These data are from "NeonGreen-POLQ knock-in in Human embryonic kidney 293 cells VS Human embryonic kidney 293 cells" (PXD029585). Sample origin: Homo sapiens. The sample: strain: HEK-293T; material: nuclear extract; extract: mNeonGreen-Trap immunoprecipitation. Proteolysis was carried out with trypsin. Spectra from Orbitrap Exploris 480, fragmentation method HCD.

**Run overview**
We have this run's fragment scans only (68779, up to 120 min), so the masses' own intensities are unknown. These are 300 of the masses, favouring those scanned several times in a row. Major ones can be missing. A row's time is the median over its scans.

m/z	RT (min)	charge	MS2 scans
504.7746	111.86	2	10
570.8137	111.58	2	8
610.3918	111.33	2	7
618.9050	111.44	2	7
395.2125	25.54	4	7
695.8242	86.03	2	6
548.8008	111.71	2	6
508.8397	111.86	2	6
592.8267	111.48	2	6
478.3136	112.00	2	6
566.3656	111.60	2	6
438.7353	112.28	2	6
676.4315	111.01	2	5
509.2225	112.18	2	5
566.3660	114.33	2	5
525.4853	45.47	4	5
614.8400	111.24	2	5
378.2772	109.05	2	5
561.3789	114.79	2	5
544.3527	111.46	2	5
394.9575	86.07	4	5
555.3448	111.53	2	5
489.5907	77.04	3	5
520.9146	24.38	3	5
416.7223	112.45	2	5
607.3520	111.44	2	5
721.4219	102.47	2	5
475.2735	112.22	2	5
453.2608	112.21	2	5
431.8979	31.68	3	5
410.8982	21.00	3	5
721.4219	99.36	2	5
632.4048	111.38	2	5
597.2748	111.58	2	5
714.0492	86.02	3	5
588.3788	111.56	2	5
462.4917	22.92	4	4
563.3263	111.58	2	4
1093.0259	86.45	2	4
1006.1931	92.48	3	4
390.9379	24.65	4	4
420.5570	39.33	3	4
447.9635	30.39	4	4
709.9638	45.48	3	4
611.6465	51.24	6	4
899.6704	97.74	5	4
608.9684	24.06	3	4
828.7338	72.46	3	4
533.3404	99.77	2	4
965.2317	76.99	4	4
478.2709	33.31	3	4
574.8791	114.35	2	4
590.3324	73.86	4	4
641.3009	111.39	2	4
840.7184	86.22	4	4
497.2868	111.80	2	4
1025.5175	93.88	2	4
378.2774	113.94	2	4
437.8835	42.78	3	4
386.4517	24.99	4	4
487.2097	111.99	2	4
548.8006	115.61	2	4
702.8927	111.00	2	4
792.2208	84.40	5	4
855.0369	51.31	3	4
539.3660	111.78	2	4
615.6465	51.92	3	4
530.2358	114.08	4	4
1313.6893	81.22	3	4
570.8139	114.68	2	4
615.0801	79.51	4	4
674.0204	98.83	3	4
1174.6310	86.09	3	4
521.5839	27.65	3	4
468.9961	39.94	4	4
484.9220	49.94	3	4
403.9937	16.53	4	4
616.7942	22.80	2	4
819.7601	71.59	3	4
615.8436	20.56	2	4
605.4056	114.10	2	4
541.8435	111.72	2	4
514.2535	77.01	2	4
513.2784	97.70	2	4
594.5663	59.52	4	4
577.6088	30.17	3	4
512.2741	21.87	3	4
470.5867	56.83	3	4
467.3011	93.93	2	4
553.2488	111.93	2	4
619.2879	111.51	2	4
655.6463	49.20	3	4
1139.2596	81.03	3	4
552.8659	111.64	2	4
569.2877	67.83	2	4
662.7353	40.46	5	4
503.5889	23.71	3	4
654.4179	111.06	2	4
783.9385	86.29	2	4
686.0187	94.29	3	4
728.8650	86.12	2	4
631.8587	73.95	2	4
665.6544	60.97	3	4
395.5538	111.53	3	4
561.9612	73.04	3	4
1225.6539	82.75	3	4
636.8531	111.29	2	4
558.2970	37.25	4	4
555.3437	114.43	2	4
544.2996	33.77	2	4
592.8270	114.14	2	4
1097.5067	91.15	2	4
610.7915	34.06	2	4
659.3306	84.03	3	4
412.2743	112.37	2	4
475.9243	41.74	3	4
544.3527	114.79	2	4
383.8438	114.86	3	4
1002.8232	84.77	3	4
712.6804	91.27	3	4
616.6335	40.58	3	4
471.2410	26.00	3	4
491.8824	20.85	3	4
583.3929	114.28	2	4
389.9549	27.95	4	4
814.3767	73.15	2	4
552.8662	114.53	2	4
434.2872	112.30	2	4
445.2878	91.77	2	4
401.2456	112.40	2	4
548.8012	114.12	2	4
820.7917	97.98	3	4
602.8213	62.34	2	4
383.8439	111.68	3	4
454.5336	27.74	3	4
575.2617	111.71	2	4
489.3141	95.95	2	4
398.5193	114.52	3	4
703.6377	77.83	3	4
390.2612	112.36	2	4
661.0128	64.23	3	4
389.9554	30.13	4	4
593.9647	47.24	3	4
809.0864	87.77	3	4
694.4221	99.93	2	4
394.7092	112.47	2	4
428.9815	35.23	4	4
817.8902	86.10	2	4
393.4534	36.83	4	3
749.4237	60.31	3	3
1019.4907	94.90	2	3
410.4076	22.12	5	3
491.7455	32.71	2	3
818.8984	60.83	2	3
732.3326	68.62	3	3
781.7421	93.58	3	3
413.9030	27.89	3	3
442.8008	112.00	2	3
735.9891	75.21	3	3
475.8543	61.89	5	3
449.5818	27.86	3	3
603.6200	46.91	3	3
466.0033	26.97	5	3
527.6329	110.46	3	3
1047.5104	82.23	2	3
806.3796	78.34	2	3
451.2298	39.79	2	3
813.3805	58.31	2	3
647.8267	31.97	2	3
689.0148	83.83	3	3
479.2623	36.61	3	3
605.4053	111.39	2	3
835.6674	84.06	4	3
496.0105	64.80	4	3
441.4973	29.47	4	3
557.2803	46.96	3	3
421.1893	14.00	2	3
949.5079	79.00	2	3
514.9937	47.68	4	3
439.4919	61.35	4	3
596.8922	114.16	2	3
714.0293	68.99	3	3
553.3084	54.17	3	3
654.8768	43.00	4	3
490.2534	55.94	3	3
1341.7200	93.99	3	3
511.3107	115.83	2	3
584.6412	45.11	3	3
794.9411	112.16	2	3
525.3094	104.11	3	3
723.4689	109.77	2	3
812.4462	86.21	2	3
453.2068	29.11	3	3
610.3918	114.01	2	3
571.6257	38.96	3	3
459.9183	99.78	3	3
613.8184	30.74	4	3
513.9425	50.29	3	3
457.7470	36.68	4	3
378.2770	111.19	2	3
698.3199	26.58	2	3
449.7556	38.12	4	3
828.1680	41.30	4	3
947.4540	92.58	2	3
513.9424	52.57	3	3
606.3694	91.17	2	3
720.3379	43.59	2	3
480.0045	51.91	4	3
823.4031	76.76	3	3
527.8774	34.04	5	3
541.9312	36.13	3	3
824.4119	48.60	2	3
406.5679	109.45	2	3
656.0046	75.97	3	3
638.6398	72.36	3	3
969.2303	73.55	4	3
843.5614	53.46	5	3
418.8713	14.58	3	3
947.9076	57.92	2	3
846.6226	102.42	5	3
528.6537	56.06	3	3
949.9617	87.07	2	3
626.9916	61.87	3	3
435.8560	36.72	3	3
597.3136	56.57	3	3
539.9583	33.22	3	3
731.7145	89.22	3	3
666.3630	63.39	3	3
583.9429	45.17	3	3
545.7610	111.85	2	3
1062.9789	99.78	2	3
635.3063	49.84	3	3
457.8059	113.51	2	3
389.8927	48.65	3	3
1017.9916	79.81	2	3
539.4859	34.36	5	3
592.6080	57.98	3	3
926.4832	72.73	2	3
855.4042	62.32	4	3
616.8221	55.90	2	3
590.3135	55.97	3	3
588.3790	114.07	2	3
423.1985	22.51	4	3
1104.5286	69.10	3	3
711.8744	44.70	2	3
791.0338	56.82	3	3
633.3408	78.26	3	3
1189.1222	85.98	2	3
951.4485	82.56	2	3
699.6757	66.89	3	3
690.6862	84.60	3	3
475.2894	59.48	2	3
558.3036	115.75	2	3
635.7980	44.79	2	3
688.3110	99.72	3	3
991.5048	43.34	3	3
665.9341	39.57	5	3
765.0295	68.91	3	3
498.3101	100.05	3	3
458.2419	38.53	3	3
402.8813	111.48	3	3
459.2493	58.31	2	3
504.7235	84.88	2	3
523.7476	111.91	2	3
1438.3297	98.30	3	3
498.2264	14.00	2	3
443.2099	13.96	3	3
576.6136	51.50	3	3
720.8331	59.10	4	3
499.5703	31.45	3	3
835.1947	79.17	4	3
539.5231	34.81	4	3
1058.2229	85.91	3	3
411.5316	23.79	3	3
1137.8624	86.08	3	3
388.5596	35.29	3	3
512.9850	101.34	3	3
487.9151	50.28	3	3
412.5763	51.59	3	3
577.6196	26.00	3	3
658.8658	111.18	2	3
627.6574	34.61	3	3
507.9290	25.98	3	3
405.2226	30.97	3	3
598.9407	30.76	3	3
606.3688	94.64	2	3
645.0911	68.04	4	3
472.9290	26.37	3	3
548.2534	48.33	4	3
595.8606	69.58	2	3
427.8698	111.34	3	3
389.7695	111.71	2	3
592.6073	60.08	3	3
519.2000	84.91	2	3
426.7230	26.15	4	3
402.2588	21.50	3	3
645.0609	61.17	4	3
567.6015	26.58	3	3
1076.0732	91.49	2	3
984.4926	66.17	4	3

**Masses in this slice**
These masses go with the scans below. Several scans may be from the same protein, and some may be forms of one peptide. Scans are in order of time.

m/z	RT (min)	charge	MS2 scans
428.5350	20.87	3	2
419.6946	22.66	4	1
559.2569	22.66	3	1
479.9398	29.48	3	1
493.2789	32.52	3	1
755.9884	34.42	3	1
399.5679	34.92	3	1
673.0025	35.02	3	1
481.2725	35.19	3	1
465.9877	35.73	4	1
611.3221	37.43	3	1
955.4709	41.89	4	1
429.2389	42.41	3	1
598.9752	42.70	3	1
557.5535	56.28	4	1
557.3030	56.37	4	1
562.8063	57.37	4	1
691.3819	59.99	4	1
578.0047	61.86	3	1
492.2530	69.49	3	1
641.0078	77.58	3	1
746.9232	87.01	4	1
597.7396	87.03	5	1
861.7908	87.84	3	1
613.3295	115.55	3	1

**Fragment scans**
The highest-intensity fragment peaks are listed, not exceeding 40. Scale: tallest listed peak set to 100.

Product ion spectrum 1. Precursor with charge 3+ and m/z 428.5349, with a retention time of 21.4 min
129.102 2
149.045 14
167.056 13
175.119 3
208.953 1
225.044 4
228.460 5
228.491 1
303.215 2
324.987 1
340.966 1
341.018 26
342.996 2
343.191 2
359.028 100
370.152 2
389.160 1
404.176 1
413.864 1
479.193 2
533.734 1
Ion assignments: none made
Candidates, best first: no peptide assigned

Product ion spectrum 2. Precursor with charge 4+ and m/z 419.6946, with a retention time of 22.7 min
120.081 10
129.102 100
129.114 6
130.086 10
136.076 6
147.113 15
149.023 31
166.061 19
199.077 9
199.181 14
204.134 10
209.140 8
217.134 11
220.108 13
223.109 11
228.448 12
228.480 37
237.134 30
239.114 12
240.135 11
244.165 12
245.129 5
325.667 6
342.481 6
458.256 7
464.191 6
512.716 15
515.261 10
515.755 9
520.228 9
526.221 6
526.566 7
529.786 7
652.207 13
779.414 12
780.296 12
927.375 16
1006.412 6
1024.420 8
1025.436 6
Ion assignments:
129.102: y1-18
237.134: b2
927.375: y8
147.113: y1
512.716: y9^2
780.296: y7
130.086: y1-17
120.081: imm(F)
209.140: a2
1024.420: y9
1006.412: y9-18
464.191: y8^2
Candidates, best first:
* VHTGEKPFSCPECNK, 0.90

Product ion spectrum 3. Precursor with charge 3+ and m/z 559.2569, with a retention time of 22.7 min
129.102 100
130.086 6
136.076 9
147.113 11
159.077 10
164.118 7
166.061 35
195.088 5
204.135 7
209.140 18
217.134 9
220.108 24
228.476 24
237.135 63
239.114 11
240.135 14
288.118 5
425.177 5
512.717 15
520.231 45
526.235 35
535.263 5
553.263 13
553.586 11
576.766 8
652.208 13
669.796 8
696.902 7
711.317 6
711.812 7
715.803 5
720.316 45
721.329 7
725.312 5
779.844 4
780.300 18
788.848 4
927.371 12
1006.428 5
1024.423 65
Same neutral mass as scan 2, at another charge and at about the same time. Recurring here: that scan's b2, y1, y7, y8, y9 and y9^2.
Ion assignments:
129.102: y1-18
1024.423: y9
237.135: b2
720.316: y13^2
526.235: y14^3
780.300: y7
209.140: a2
512.717: y9^2
927.371: y8
553.586: parent-17^3
147.113: y1
239.114: int. HT
159.077: int. TG
669.796: y12^2
576.766: y10^2
711.812: y13-17^2
130.086: y1-17
711.317: y13-18^2
288.118: int. TGE
425.177: int. HTGE
788.848: y14^2
779.844: y14-18^2
Candidates, best first:
* VHTGEKPFSCPECNK, 0.99

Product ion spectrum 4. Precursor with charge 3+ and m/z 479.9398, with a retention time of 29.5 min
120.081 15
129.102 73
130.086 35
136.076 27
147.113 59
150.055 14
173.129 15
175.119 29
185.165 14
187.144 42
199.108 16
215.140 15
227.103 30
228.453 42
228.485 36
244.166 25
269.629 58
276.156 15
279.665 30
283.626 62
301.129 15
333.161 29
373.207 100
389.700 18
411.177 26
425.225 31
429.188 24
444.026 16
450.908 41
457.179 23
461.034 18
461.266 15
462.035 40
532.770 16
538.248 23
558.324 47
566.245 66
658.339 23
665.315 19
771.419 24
Ion assignments:
129.102: y1-18
147.113: y1
558.324: y5
187.144: a2
130.086: y1-17
279.665: y5^2
276.156: y2
215.140: b2
461.266: y4
Candidates, best first:
* TLLHLGSSAPGKEK, 0.90
Probable second peptide in the scan: HYQHVLAVDPEK [z=3] - b2 301.129, y3 373.207, b3 429.188, b4 566.245, y6 658.339, b5 665.315, y7 771.419

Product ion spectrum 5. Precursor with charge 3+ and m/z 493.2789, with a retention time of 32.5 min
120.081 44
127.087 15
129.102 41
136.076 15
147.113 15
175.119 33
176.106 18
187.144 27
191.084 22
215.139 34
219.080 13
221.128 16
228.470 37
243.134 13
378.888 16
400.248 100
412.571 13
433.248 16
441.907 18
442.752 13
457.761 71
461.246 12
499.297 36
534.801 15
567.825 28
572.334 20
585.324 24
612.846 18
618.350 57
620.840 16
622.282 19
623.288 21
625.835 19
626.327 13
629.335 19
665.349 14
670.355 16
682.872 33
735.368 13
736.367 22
Ion assignments:
618.350: y12^2
499.297: y10^2
215.139: a2
175.119: y1
682.872: y13^2
567.825: y11^2
629.335: y7
378.888: y11^3
412.571: y12^3
442.752: y9^2
243.134: b2
461.246: y5
Candidates, best first:
* LETHIRVPASAAGR, 0.99

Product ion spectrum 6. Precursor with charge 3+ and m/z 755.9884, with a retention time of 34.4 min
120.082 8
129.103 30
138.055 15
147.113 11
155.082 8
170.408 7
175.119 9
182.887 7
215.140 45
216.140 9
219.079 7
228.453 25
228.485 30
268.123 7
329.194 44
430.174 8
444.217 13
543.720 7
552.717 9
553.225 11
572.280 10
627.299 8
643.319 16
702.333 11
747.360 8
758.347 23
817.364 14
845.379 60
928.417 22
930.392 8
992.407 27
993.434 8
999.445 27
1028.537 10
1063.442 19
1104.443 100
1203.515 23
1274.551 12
Ion assignments:
1104.443: b10
845.379: y8
329.194: y3
999.445: y10-64
992.407: y9
1203.515: b11
758.347: y7
928.417: y9-64
1063.442: y10
643.319: y6
817.364: b7
444.217: y4
1274.551: b12
702.333: b6
572.280: y5
552.717: b10^2
175.119: y1
155.082: int. GP
543.720: b10-18^2
219.079: int. AM[Oxidation]
Candidates, best first:
* SSRLEEDDGDVAM[Oxidation]SDAQDGPR, 0.99

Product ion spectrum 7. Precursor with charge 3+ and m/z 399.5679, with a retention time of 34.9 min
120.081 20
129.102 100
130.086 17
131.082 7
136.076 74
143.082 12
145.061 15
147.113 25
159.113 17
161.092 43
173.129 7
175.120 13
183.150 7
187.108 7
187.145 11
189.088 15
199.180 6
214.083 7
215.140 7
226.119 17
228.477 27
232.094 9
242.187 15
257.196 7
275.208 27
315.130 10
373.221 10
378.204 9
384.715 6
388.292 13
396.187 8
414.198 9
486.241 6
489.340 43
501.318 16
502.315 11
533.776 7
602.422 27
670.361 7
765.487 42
Ion assignments:
129.102: y1-18
136.076: imm(Y)
161.092: a2
489.340: y4
765.487: y6
275.208: y2
602.422: y5
147.113: y1
159.113: int. SV-28
130.086: y1-17
145.061: int. SG
189.088: b2
242.187: int. LK
388.292: y3
187.145: int. IT-28
315.130: b4-18
414.198: b5-18
378.204: int. YIT
232.094: int. SGS
214.083: int. SGS-18
215.140: int. IT
257.196: y2-18
187.108: int. SV
Candidates, best first:
* TSGSVYITLKK, 0.99

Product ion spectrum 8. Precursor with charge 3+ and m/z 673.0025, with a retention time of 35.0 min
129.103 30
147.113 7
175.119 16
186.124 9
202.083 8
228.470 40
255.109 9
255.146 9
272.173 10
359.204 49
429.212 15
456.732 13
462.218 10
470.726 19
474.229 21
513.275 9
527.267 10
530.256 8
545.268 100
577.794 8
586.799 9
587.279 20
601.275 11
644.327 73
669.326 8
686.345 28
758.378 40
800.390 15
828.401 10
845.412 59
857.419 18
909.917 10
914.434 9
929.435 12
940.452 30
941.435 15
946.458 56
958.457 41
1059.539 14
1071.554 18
Ion assignments:
545.268: y5
845.412: y8
946.458: y9
359.204: y3
958.457: b10
758.378: y7
940.452: b10-18
686.345: b7
474.229: y4
587.279: b6
470.726: b10-18^2
1071.554: b11
857.419: b9
175.119: y1
941.435: b10-17
800.390: b8
429.212: b9^2
1059.539: y10
929.435: y9-17
272.173: y2
255.146: y2-17
186.124: b2
586.799: b12^2
202.083: int. SN
577.794: b12-18^2
669.326: b7-17
530.256: b5
Candidates, best first:
* KGTENGVNGTLTSNVADSPR, 0.99

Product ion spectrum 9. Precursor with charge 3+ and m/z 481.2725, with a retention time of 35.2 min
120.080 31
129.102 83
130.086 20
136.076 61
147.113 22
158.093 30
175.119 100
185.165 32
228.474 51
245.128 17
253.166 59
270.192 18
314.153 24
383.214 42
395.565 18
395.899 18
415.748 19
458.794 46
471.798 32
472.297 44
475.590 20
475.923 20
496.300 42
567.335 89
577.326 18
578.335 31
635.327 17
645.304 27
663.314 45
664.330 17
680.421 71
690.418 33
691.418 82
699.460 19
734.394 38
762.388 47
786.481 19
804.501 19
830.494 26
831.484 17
Ion assignments:
175.119: y1
567.335: y5
680.421: y6
762.388: b7
663.314: b6
496.300: y4
383.214: y3
734.394: a7
120.080: imm(F)
158.093: y1-17
645.304: b6-18
475.923: parent-17^3 M+1
475.590: parent-17^3
245.128: b4^2
635.327: a6
Candidates, best first:
* RFGQSSVLAIHAR, 0.99

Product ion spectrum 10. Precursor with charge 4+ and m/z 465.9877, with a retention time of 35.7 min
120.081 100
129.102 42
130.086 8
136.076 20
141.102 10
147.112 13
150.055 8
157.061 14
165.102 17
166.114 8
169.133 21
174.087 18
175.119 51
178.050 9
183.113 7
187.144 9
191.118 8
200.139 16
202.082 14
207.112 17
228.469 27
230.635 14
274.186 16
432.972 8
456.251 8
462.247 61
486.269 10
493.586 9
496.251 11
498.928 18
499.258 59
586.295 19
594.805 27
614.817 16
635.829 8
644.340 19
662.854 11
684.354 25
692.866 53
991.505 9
Ion assignments:
120.081: imm(F)
462.247: y11^3
692.866: y11^2
175.119: y1
594.805: y9^2
684.354: y11-17^2
586.295: y9-17^2
644.340: y10^2
174.087: a2
202.082: b2
230.635: y3^2
486.269: int. SLRE
635.829: y10-17^2
166.114: y2^2
Candidates, best first:
* NSFQPVNSLREEERR, 0.99

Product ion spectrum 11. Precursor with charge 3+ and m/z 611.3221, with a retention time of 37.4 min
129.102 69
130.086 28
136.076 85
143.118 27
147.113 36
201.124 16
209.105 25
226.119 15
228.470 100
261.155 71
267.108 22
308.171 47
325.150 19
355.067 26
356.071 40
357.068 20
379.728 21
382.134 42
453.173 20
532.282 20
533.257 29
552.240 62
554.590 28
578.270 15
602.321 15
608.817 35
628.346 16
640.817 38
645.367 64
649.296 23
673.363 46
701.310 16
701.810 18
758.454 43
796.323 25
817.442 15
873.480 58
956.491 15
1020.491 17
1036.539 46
Ion assignments:
129.102: y1-18
673.363: b7
147.113: y1
130.086: y1-17
201.124: y2-17
817.442: y8
602.321: b6
Candidates, best first:
* TRSIGSAVDQGNESIVAK, 0.60
Probable second peptide in the scan: VAHEDPM[Oxidation]YDIIRDNK [z=3] - y2 261.155, b3 308.171, y4 532.282, b5 552.240, y5 645.367, b6 649.296, y6 758.454, y7 873.480, y8 1036.539

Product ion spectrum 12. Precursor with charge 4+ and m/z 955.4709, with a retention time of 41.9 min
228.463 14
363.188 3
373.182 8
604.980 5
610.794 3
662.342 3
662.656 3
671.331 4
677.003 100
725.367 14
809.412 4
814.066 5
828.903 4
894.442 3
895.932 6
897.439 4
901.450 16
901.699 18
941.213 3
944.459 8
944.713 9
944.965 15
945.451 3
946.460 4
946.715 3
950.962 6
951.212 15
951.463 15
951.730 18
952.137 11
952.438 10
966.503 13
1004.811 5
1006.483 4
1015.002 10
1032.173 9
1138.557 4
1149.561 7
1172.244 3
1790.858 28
Ion assignments:
677.003: b17^3
1790.858: y17
901.699: y32^4 M+1
901.450: y32^4
951.212: parent-17^4
951.463: parent-17^4 M+1
725.367: y7
966.503: y9
1015.002: b17^2
1032.173: b27^3
373.182: b3
1149.561: y31^3
895.932: y17^2
950.962: parent-18^4
1006.483: b17-17^2
809.412: b7
1138.557: y11
363.188: y7^2
894.442: b23^3
Candidates, best first:
* TDRPLPENPYHSRPRPDPSPEIEGDLQPATHGSR, 0.60

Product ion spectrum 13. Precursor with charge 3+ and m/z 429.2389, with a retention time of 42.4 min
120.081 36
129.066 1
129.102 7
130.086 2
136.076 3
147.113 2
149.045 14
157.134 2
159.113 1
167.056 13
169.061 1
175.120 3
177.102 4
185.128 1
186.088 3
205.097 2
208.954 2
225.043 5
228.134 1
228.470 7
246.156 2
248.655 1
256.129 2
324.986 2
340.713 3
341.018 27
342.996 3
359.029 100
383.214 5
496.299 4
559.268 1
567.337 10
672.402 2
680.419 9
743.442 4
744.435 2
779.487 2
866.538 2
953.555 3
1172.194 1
Compared with scan 9, this peptide measures about 156.10 Da lighter. The peaks in common include scan 9's y1, y3, y4, y5 and y6.
Ion assignments:
120.081: imm(F)
567.337: y5
680.419: y6
383.214: y3
496.299: y4
177.102: a2
175.120: y1
953.555: y9
340.713: y6^2
205.097: b2
779.487: y7
246.156: y2
866.538: y8
248.655: y4^2
Candidates, best first:
* FGQSSVLAIHAR, 0.99

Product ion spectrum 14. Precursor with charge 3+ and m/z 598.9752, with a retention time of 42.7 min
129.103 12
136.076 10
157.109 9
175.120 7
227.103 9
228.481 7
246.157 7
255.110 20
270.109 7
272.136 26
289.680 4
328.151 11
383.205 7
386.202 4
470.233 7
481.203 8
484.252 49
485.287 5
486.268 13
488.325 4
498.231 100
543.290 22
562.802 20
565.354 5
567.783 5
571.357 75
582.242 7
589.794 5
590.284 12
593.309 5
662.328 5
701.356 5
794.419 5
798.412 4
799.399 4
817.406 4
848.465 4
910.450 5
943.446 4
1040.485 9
Ion assignments:
543.290: y5
157.109: y1-18
246.157: y2
175.120: y1
567.783: b12-17^2
701.356: y7
848.465: b8-17
798.412: y16^2
Candidates, best first:
* QALRLPGEGGN[Deamidated]GTPAEAR, 0.70

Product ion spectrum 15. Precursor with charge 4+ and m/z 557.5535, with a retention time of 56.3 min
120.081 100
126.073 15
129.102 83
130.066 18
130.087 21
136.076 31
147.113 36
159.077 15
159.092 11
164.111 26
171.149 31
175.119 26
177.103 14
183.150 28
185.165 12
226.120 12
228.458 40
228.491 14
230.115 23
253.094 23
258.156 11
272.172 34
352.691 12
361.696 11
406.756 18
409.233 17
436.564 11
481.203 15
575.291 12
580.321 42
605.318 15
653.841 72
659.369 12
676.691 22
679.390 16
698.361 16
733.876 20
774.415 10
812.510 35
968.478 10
Ion assignments:
120.081: imm(F)
129.102: y1-18
653.841: y11^2
147.113: y1
171.149: a2
676.691: y17^3
130.087: y1-17
605.318: y10^2
481.203: int. HDLD
226.120: b4^2
Candidates, best first:
* VVHDLDKLPPREGFLESFK at M+1, 0.90

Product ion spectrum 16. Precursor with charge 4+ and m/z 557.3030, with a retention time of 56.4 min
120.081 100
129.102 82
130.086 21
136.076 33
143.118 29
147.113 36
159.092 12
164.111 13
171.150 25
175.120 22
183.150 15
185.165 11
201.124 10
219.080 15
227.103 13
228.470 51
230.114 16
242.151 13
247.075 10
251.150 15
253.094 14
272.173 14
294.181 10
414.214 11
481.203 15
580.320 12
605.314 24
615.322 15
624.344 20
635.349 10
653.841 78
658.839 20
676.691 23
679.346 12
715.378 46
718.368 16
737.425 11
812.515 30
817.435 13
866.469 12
Ion assignments:
120.081: imm(F)
129.102: y1-18
653.841: y11^2
147.113: y1
171.150: a2
605.314: y10^2
676.691: y17^3
130.086: y1-17
481.203: int. HDLD
679.346: b6
414.214: y7^2
294.181: y2
Candidates, best first:
* VVHDLDKLPPREGFLESFK, 0.90

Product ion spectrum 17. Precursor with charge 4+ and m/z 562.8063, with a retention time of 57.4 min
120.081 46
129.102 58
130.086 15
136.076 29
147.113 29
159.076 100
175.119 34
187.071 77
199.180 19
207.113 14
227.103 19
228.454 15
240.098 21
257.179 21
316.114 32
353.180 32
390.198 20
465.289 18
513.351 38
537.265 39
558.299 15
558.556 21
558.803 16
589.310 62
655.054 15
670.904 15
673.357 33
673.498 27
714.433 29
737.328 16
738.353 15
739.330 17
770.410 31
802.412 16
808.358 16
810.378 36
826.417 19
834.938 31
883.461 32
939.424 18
Ion assignments:
589.310: y15^3
513.351: y4
175.119: y1
883.461: y15^2
353.180: y9^3
834.938: y14^2
770.410: y13^2
240.098: b2-17
257.179: y4^2
826.417: y14-17^2
802.412: b14-18^2
558.299: parent-18^4
Candidates, best first:
* QQLIPELVRNGDEENPLKR, 0.90

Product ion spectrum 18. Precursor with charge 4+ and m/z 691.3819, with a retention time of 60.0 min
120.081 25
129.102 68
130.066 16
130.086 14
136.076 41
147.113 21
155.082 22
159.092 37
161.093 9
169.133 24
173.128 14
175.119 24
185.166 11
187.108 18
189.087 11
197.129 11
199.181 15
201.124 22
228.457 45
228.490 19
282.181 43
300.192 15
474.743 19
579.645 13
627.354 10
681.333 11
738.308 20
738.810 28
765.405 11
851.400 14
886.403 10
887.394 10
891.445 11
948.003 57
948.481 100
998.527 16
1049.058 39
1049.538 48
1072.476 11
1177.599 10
Ion assignments:
948.481: y9
948.003: y17^2
1049.538: y10
282.181: b3-18
1049.058: y19^2
169.133: int. PV-28
175.119: y1
201.124: int. SL
155.082: int. GP
474.743: y9^2
187.108: b2
998.527: y18^2
300.192: b3
173.128: int. SL-28
197.129: int. PV
1177.599: y11
Candidates, best first:
* VSLLGPVTTPEHQLLKTPSSSSLSQR, 0.90

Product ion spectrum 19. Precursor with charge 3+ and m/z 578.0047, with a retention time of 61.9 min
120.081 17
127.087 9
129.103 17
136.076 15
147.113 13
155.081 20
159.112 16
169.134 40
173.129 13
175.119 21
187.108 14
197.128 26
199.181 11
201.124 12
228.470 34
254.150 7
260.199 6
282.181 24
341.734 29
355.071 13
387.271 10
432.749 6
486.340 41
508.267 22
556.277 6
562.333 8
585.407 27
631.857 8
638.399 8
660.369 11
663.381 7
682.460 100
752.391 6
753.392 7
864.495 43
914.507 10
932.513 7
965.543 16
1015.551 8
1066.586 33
Ion assignments:
864.495: y7
1066.586: y9
282.181: b3-18
129.103: y1-18
965.543: y8
159.112: a2
187.108: b2
147.113: y1
660.369: y12^2
631.857: y11^2
638.399: y5
254.150: int. GPV
260.199: y2
432.749: y7^2
Candidates, best first:
* VSLLGPVTTPEHQLLK, 0.99
Probable second peptide in the scan: LPLHTLTSSTPVVLVR [z=3] - y1 175.119, y3 387.271, y4 486.340, b5 562.333, y5 585.407, y6 682.460

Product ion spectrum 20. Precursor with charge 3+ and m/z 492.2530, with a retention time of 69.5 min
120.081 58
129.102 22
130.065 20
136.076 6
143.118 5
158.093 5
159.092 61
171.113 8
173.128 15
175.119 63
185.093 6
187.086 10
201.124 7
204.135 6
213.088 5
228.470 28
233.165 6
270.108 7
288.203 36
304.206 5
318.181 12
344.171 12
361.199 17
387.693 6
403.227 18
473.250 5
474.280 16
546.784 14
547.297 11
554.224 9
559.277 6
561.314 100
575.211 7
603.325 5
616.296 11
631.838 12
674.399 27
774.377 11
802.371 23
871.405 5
Ion assignments:
175.119: y1
159.092: imm(W)
120.081: imm(F)
546.784: y8^2
631.838: y10^2
318.181: int. GIF
270.108: b3
185.093: a2
158.093: y1-17
603.325: y9^2
473.250: y7^2
213.088: b2
Candidates, best first:
* DPGIFAWEIRDR, 0.90

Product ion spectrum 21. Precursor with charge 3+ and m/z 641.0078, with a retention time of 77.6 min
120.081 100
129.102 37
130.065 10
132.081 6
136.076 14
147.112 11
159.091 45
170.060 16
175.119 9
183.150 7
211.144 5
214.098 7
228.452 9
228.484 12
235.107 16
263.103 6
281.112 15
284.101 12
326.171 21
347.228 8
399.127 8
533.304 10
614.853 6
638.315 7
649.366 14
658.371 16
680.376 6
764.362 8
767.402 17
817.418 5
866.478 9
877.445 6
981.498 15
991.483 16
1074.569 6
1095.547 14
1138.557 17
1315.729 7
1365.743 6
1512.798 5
Ion assignments:
120.081: imm(F)
326.171: int. PLD
658.371: b12^2
281.112: y2
649.366: b12-18^2
1315.729: b12
263.103: y2-18
614.853: b11^2
Candidates, best first:
* KFLALLREEGASPLDFD, 0.60
Probable second peptide in the scan: GSAGPMRLYVGSLHFNITEDMLR [z=4] - y1 175.119, y6 764.362, y7 877.445, y8 991.483, y9 1138.557

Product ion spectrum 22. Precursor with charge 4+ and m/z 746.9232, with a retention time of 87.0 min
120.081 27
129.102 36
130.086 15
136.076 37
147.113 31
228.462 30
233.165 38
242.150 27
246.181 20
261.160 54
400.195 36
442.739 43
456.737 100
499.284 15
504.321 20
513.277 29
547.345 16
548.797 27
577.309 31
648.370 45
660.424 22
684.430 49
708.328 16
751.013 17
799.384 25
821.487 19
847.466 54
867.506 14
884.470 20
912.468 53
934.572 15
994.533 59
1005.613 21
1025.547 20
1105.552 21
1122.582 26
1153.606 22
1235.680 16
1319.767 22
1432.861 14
Ion assignments:
456.737: b7^2
912.468: b7
684.430: y6
136.076: imm(Y)
129.102: y1-18
400.195: b6^2
577.309: b10^2
147.113: y1
513.277: b8^2
548.797: b9^2
242.150: int. IAG
799.384: b6
1319.767: y12
1153.606: b10
1005.613: y9
884.470: a7
246.181: y2
1025.547: b8
821.487: y7
934.572: y8
130.086: y1-17
1432.861: y13
Candidates, best first:
* HVRYENLIAGVSGGVLSNLALHPLDLVK, 0.90

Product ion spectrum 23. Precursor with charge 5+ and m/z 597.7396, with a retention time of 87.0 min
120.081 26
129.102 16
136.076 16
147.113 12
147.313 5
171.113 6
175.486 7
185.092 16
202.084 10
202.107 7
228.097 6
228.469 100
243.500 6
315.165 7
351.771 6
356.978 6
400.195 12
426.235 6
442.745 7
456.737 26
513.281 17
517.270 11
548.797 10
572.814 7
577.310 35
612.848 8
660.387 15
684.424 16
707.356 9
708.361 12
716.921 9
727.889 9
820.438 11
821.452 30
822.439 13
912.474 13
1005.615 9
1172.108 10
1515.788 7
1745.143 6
Same neutral mass as scan 22, at another charge and at about the same time. Shared peaks include that scan's b7, b7^2, b8^2, b9^2, b10^2, y1, y6 and y9.
Ion assignments:
577.310: b10^2
456.737: b7^2
513.281: b8^2
136.076: imm(Y)
684.424: y6
129.102: y1-18
660.387: y12^2
912.474: b7
147.113: y1
400.195: b6^2
202.084: int. SGG
548.797: b9^2
1005.615: y9
716.921: y13^2
315.165: int. LSN
Candidates, best first:
* HVRYENLIAGVSGGVLSNLALHPLDLVK, 0.90

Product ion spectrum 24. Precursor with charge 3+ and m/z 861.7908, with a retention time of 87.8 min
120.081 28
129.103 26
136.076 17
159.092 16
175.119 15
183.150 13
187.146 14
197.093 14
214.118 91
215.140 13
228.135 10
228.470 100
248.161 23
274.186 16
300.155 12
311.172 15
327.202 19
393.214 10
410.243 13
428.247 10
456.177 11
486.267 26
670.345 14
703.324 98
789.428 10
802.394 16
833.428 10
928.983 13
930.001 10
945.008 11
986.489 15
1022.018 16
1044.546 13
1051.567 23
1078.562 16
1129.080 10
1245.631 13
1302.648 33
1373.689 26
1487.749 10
Ion assignments:
703.324: y6
214.118: b2
1302.648: y12
129.103: y1-18
1373.689: y13
248.161: y2
327.202: b3
1078.562: y20^2
1022.018: y19^2
802.394: y7
986.489: y18^2
311.172: int. VPN
187.146: int. LT-28
197.093: b2-17
410.243: b4-18
928.983: y17^2
215.140: int. LT
1245.631: y11
300.155: int. LAD
428.247: b4
228.135: int. NL
1129.080: y21^2
Candidates, best first:
* VNLTLADLEQLAGSDLKVPNEDTK, 0.99

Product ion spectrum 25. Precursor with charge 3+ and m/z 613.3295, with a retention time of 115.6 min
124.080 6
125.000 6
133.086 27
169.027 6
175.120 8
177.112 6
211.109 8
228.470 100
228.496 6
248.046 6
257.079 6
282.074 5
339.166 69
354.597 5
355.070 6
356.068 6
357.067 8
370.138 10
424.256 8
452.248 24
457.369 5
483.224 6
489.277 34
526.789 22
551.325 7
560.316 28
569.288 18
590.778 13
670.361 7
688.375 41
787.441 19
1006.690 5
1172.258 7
Ion assignments: none made
Candidates, best first: no confident match

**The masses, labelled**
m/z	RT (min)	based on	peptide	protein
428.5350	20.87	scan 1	unknown	-
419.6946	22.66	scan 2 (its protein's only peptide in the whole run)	VHTGEKPFSCPECNK	ZNF425 (rests on one peptide)
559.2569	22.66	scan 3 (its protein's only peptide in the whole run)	VHTGEKPFSCPECNK	ZNF425 (rests on one peptide)
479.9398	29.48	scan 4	TLLHLGSSAPGKEK	CEP170
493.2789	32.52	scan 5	LETHIRVPASAAGR	IGF2BP1
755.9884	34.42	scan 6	SSRLEEDDGDVAM[Oxidation]SDAQDGPR	NXF1
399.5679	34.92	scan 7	TSGSVYITLKK	SRP14
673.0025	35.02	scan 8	KGTENGVNGTLTSNVADSPR	TRAM1
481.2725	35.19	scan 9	RFGQSSVLAIHAR	ZNF768
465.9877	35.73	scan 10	NSFQPVNSLREEERR	RBM5
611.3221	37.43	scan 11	TRSIGSAVDQGNESIVAK (uncertain)	RACGAP1, if the peptide is right
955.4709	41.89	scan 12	TDRPLPENPYHSRPRPDPSPEIEGDLQPATHGSR (uncertain)	NDUFA8, if the peptide is right
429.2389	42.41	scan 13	FGQSSVLAIHAR	ZNF768
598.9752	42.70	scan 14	QALRLPGEGGN[Deamidated]GTPAEAR (uncertain)	TUSC1, if the peptide is right
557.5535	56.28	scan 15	VVHDLDKLPPREGFLESFK at M+1	OXA1L
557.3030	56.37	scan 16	VVHDLDKLPPREGFLESFK	OXA1L
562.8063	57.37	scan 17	QQLIPELVRNGDEENPLKR	RBM5
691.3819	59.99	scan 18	VSLLGPVTTPEHQLLKTPSSSSLSQR	RACGAP1
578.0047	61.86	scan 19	VSLLGPVTTPEHQLLK	RACGAP1
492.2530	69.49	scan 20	DPGIFAWEIRDR	PAX9 (or a close relative)
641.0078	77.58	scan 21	KFLALLREEGASPLDFD (uncertain)	NSF, if the peptide is right
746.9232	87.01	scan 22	HVRYENLIAGVSGGVLSNLALHPLDLVK	SLC25A32
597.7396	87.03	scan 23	HVRYENLIAGVSGGVLSNLALHPLDLVK	SLC25A32
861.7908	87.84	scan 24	VNLTLADLEQLAGSDLKVPNEDTK	NOL8
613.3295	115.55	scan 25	unknown	-

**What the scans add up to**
- Scans 9 and 13: 2 peptides of Zinc finger protein 768 (ZNF768, Q9H5H4). These scans cover residues 437-449 of its 540 residues.
- Scans 10 and 17: 2 peptides of RNA-binding protein 5 (RBM5, P52756). These scans cover residues 560-574 and 596-614 of its 815 residues.
- Scans 18 and 19: 2 peptides of Rac GTPase-activating protein 1 (RACGAP1, Q9H0H5). These scans cover residues 572-597 of its 632 residues. Scan 11 may belong here too.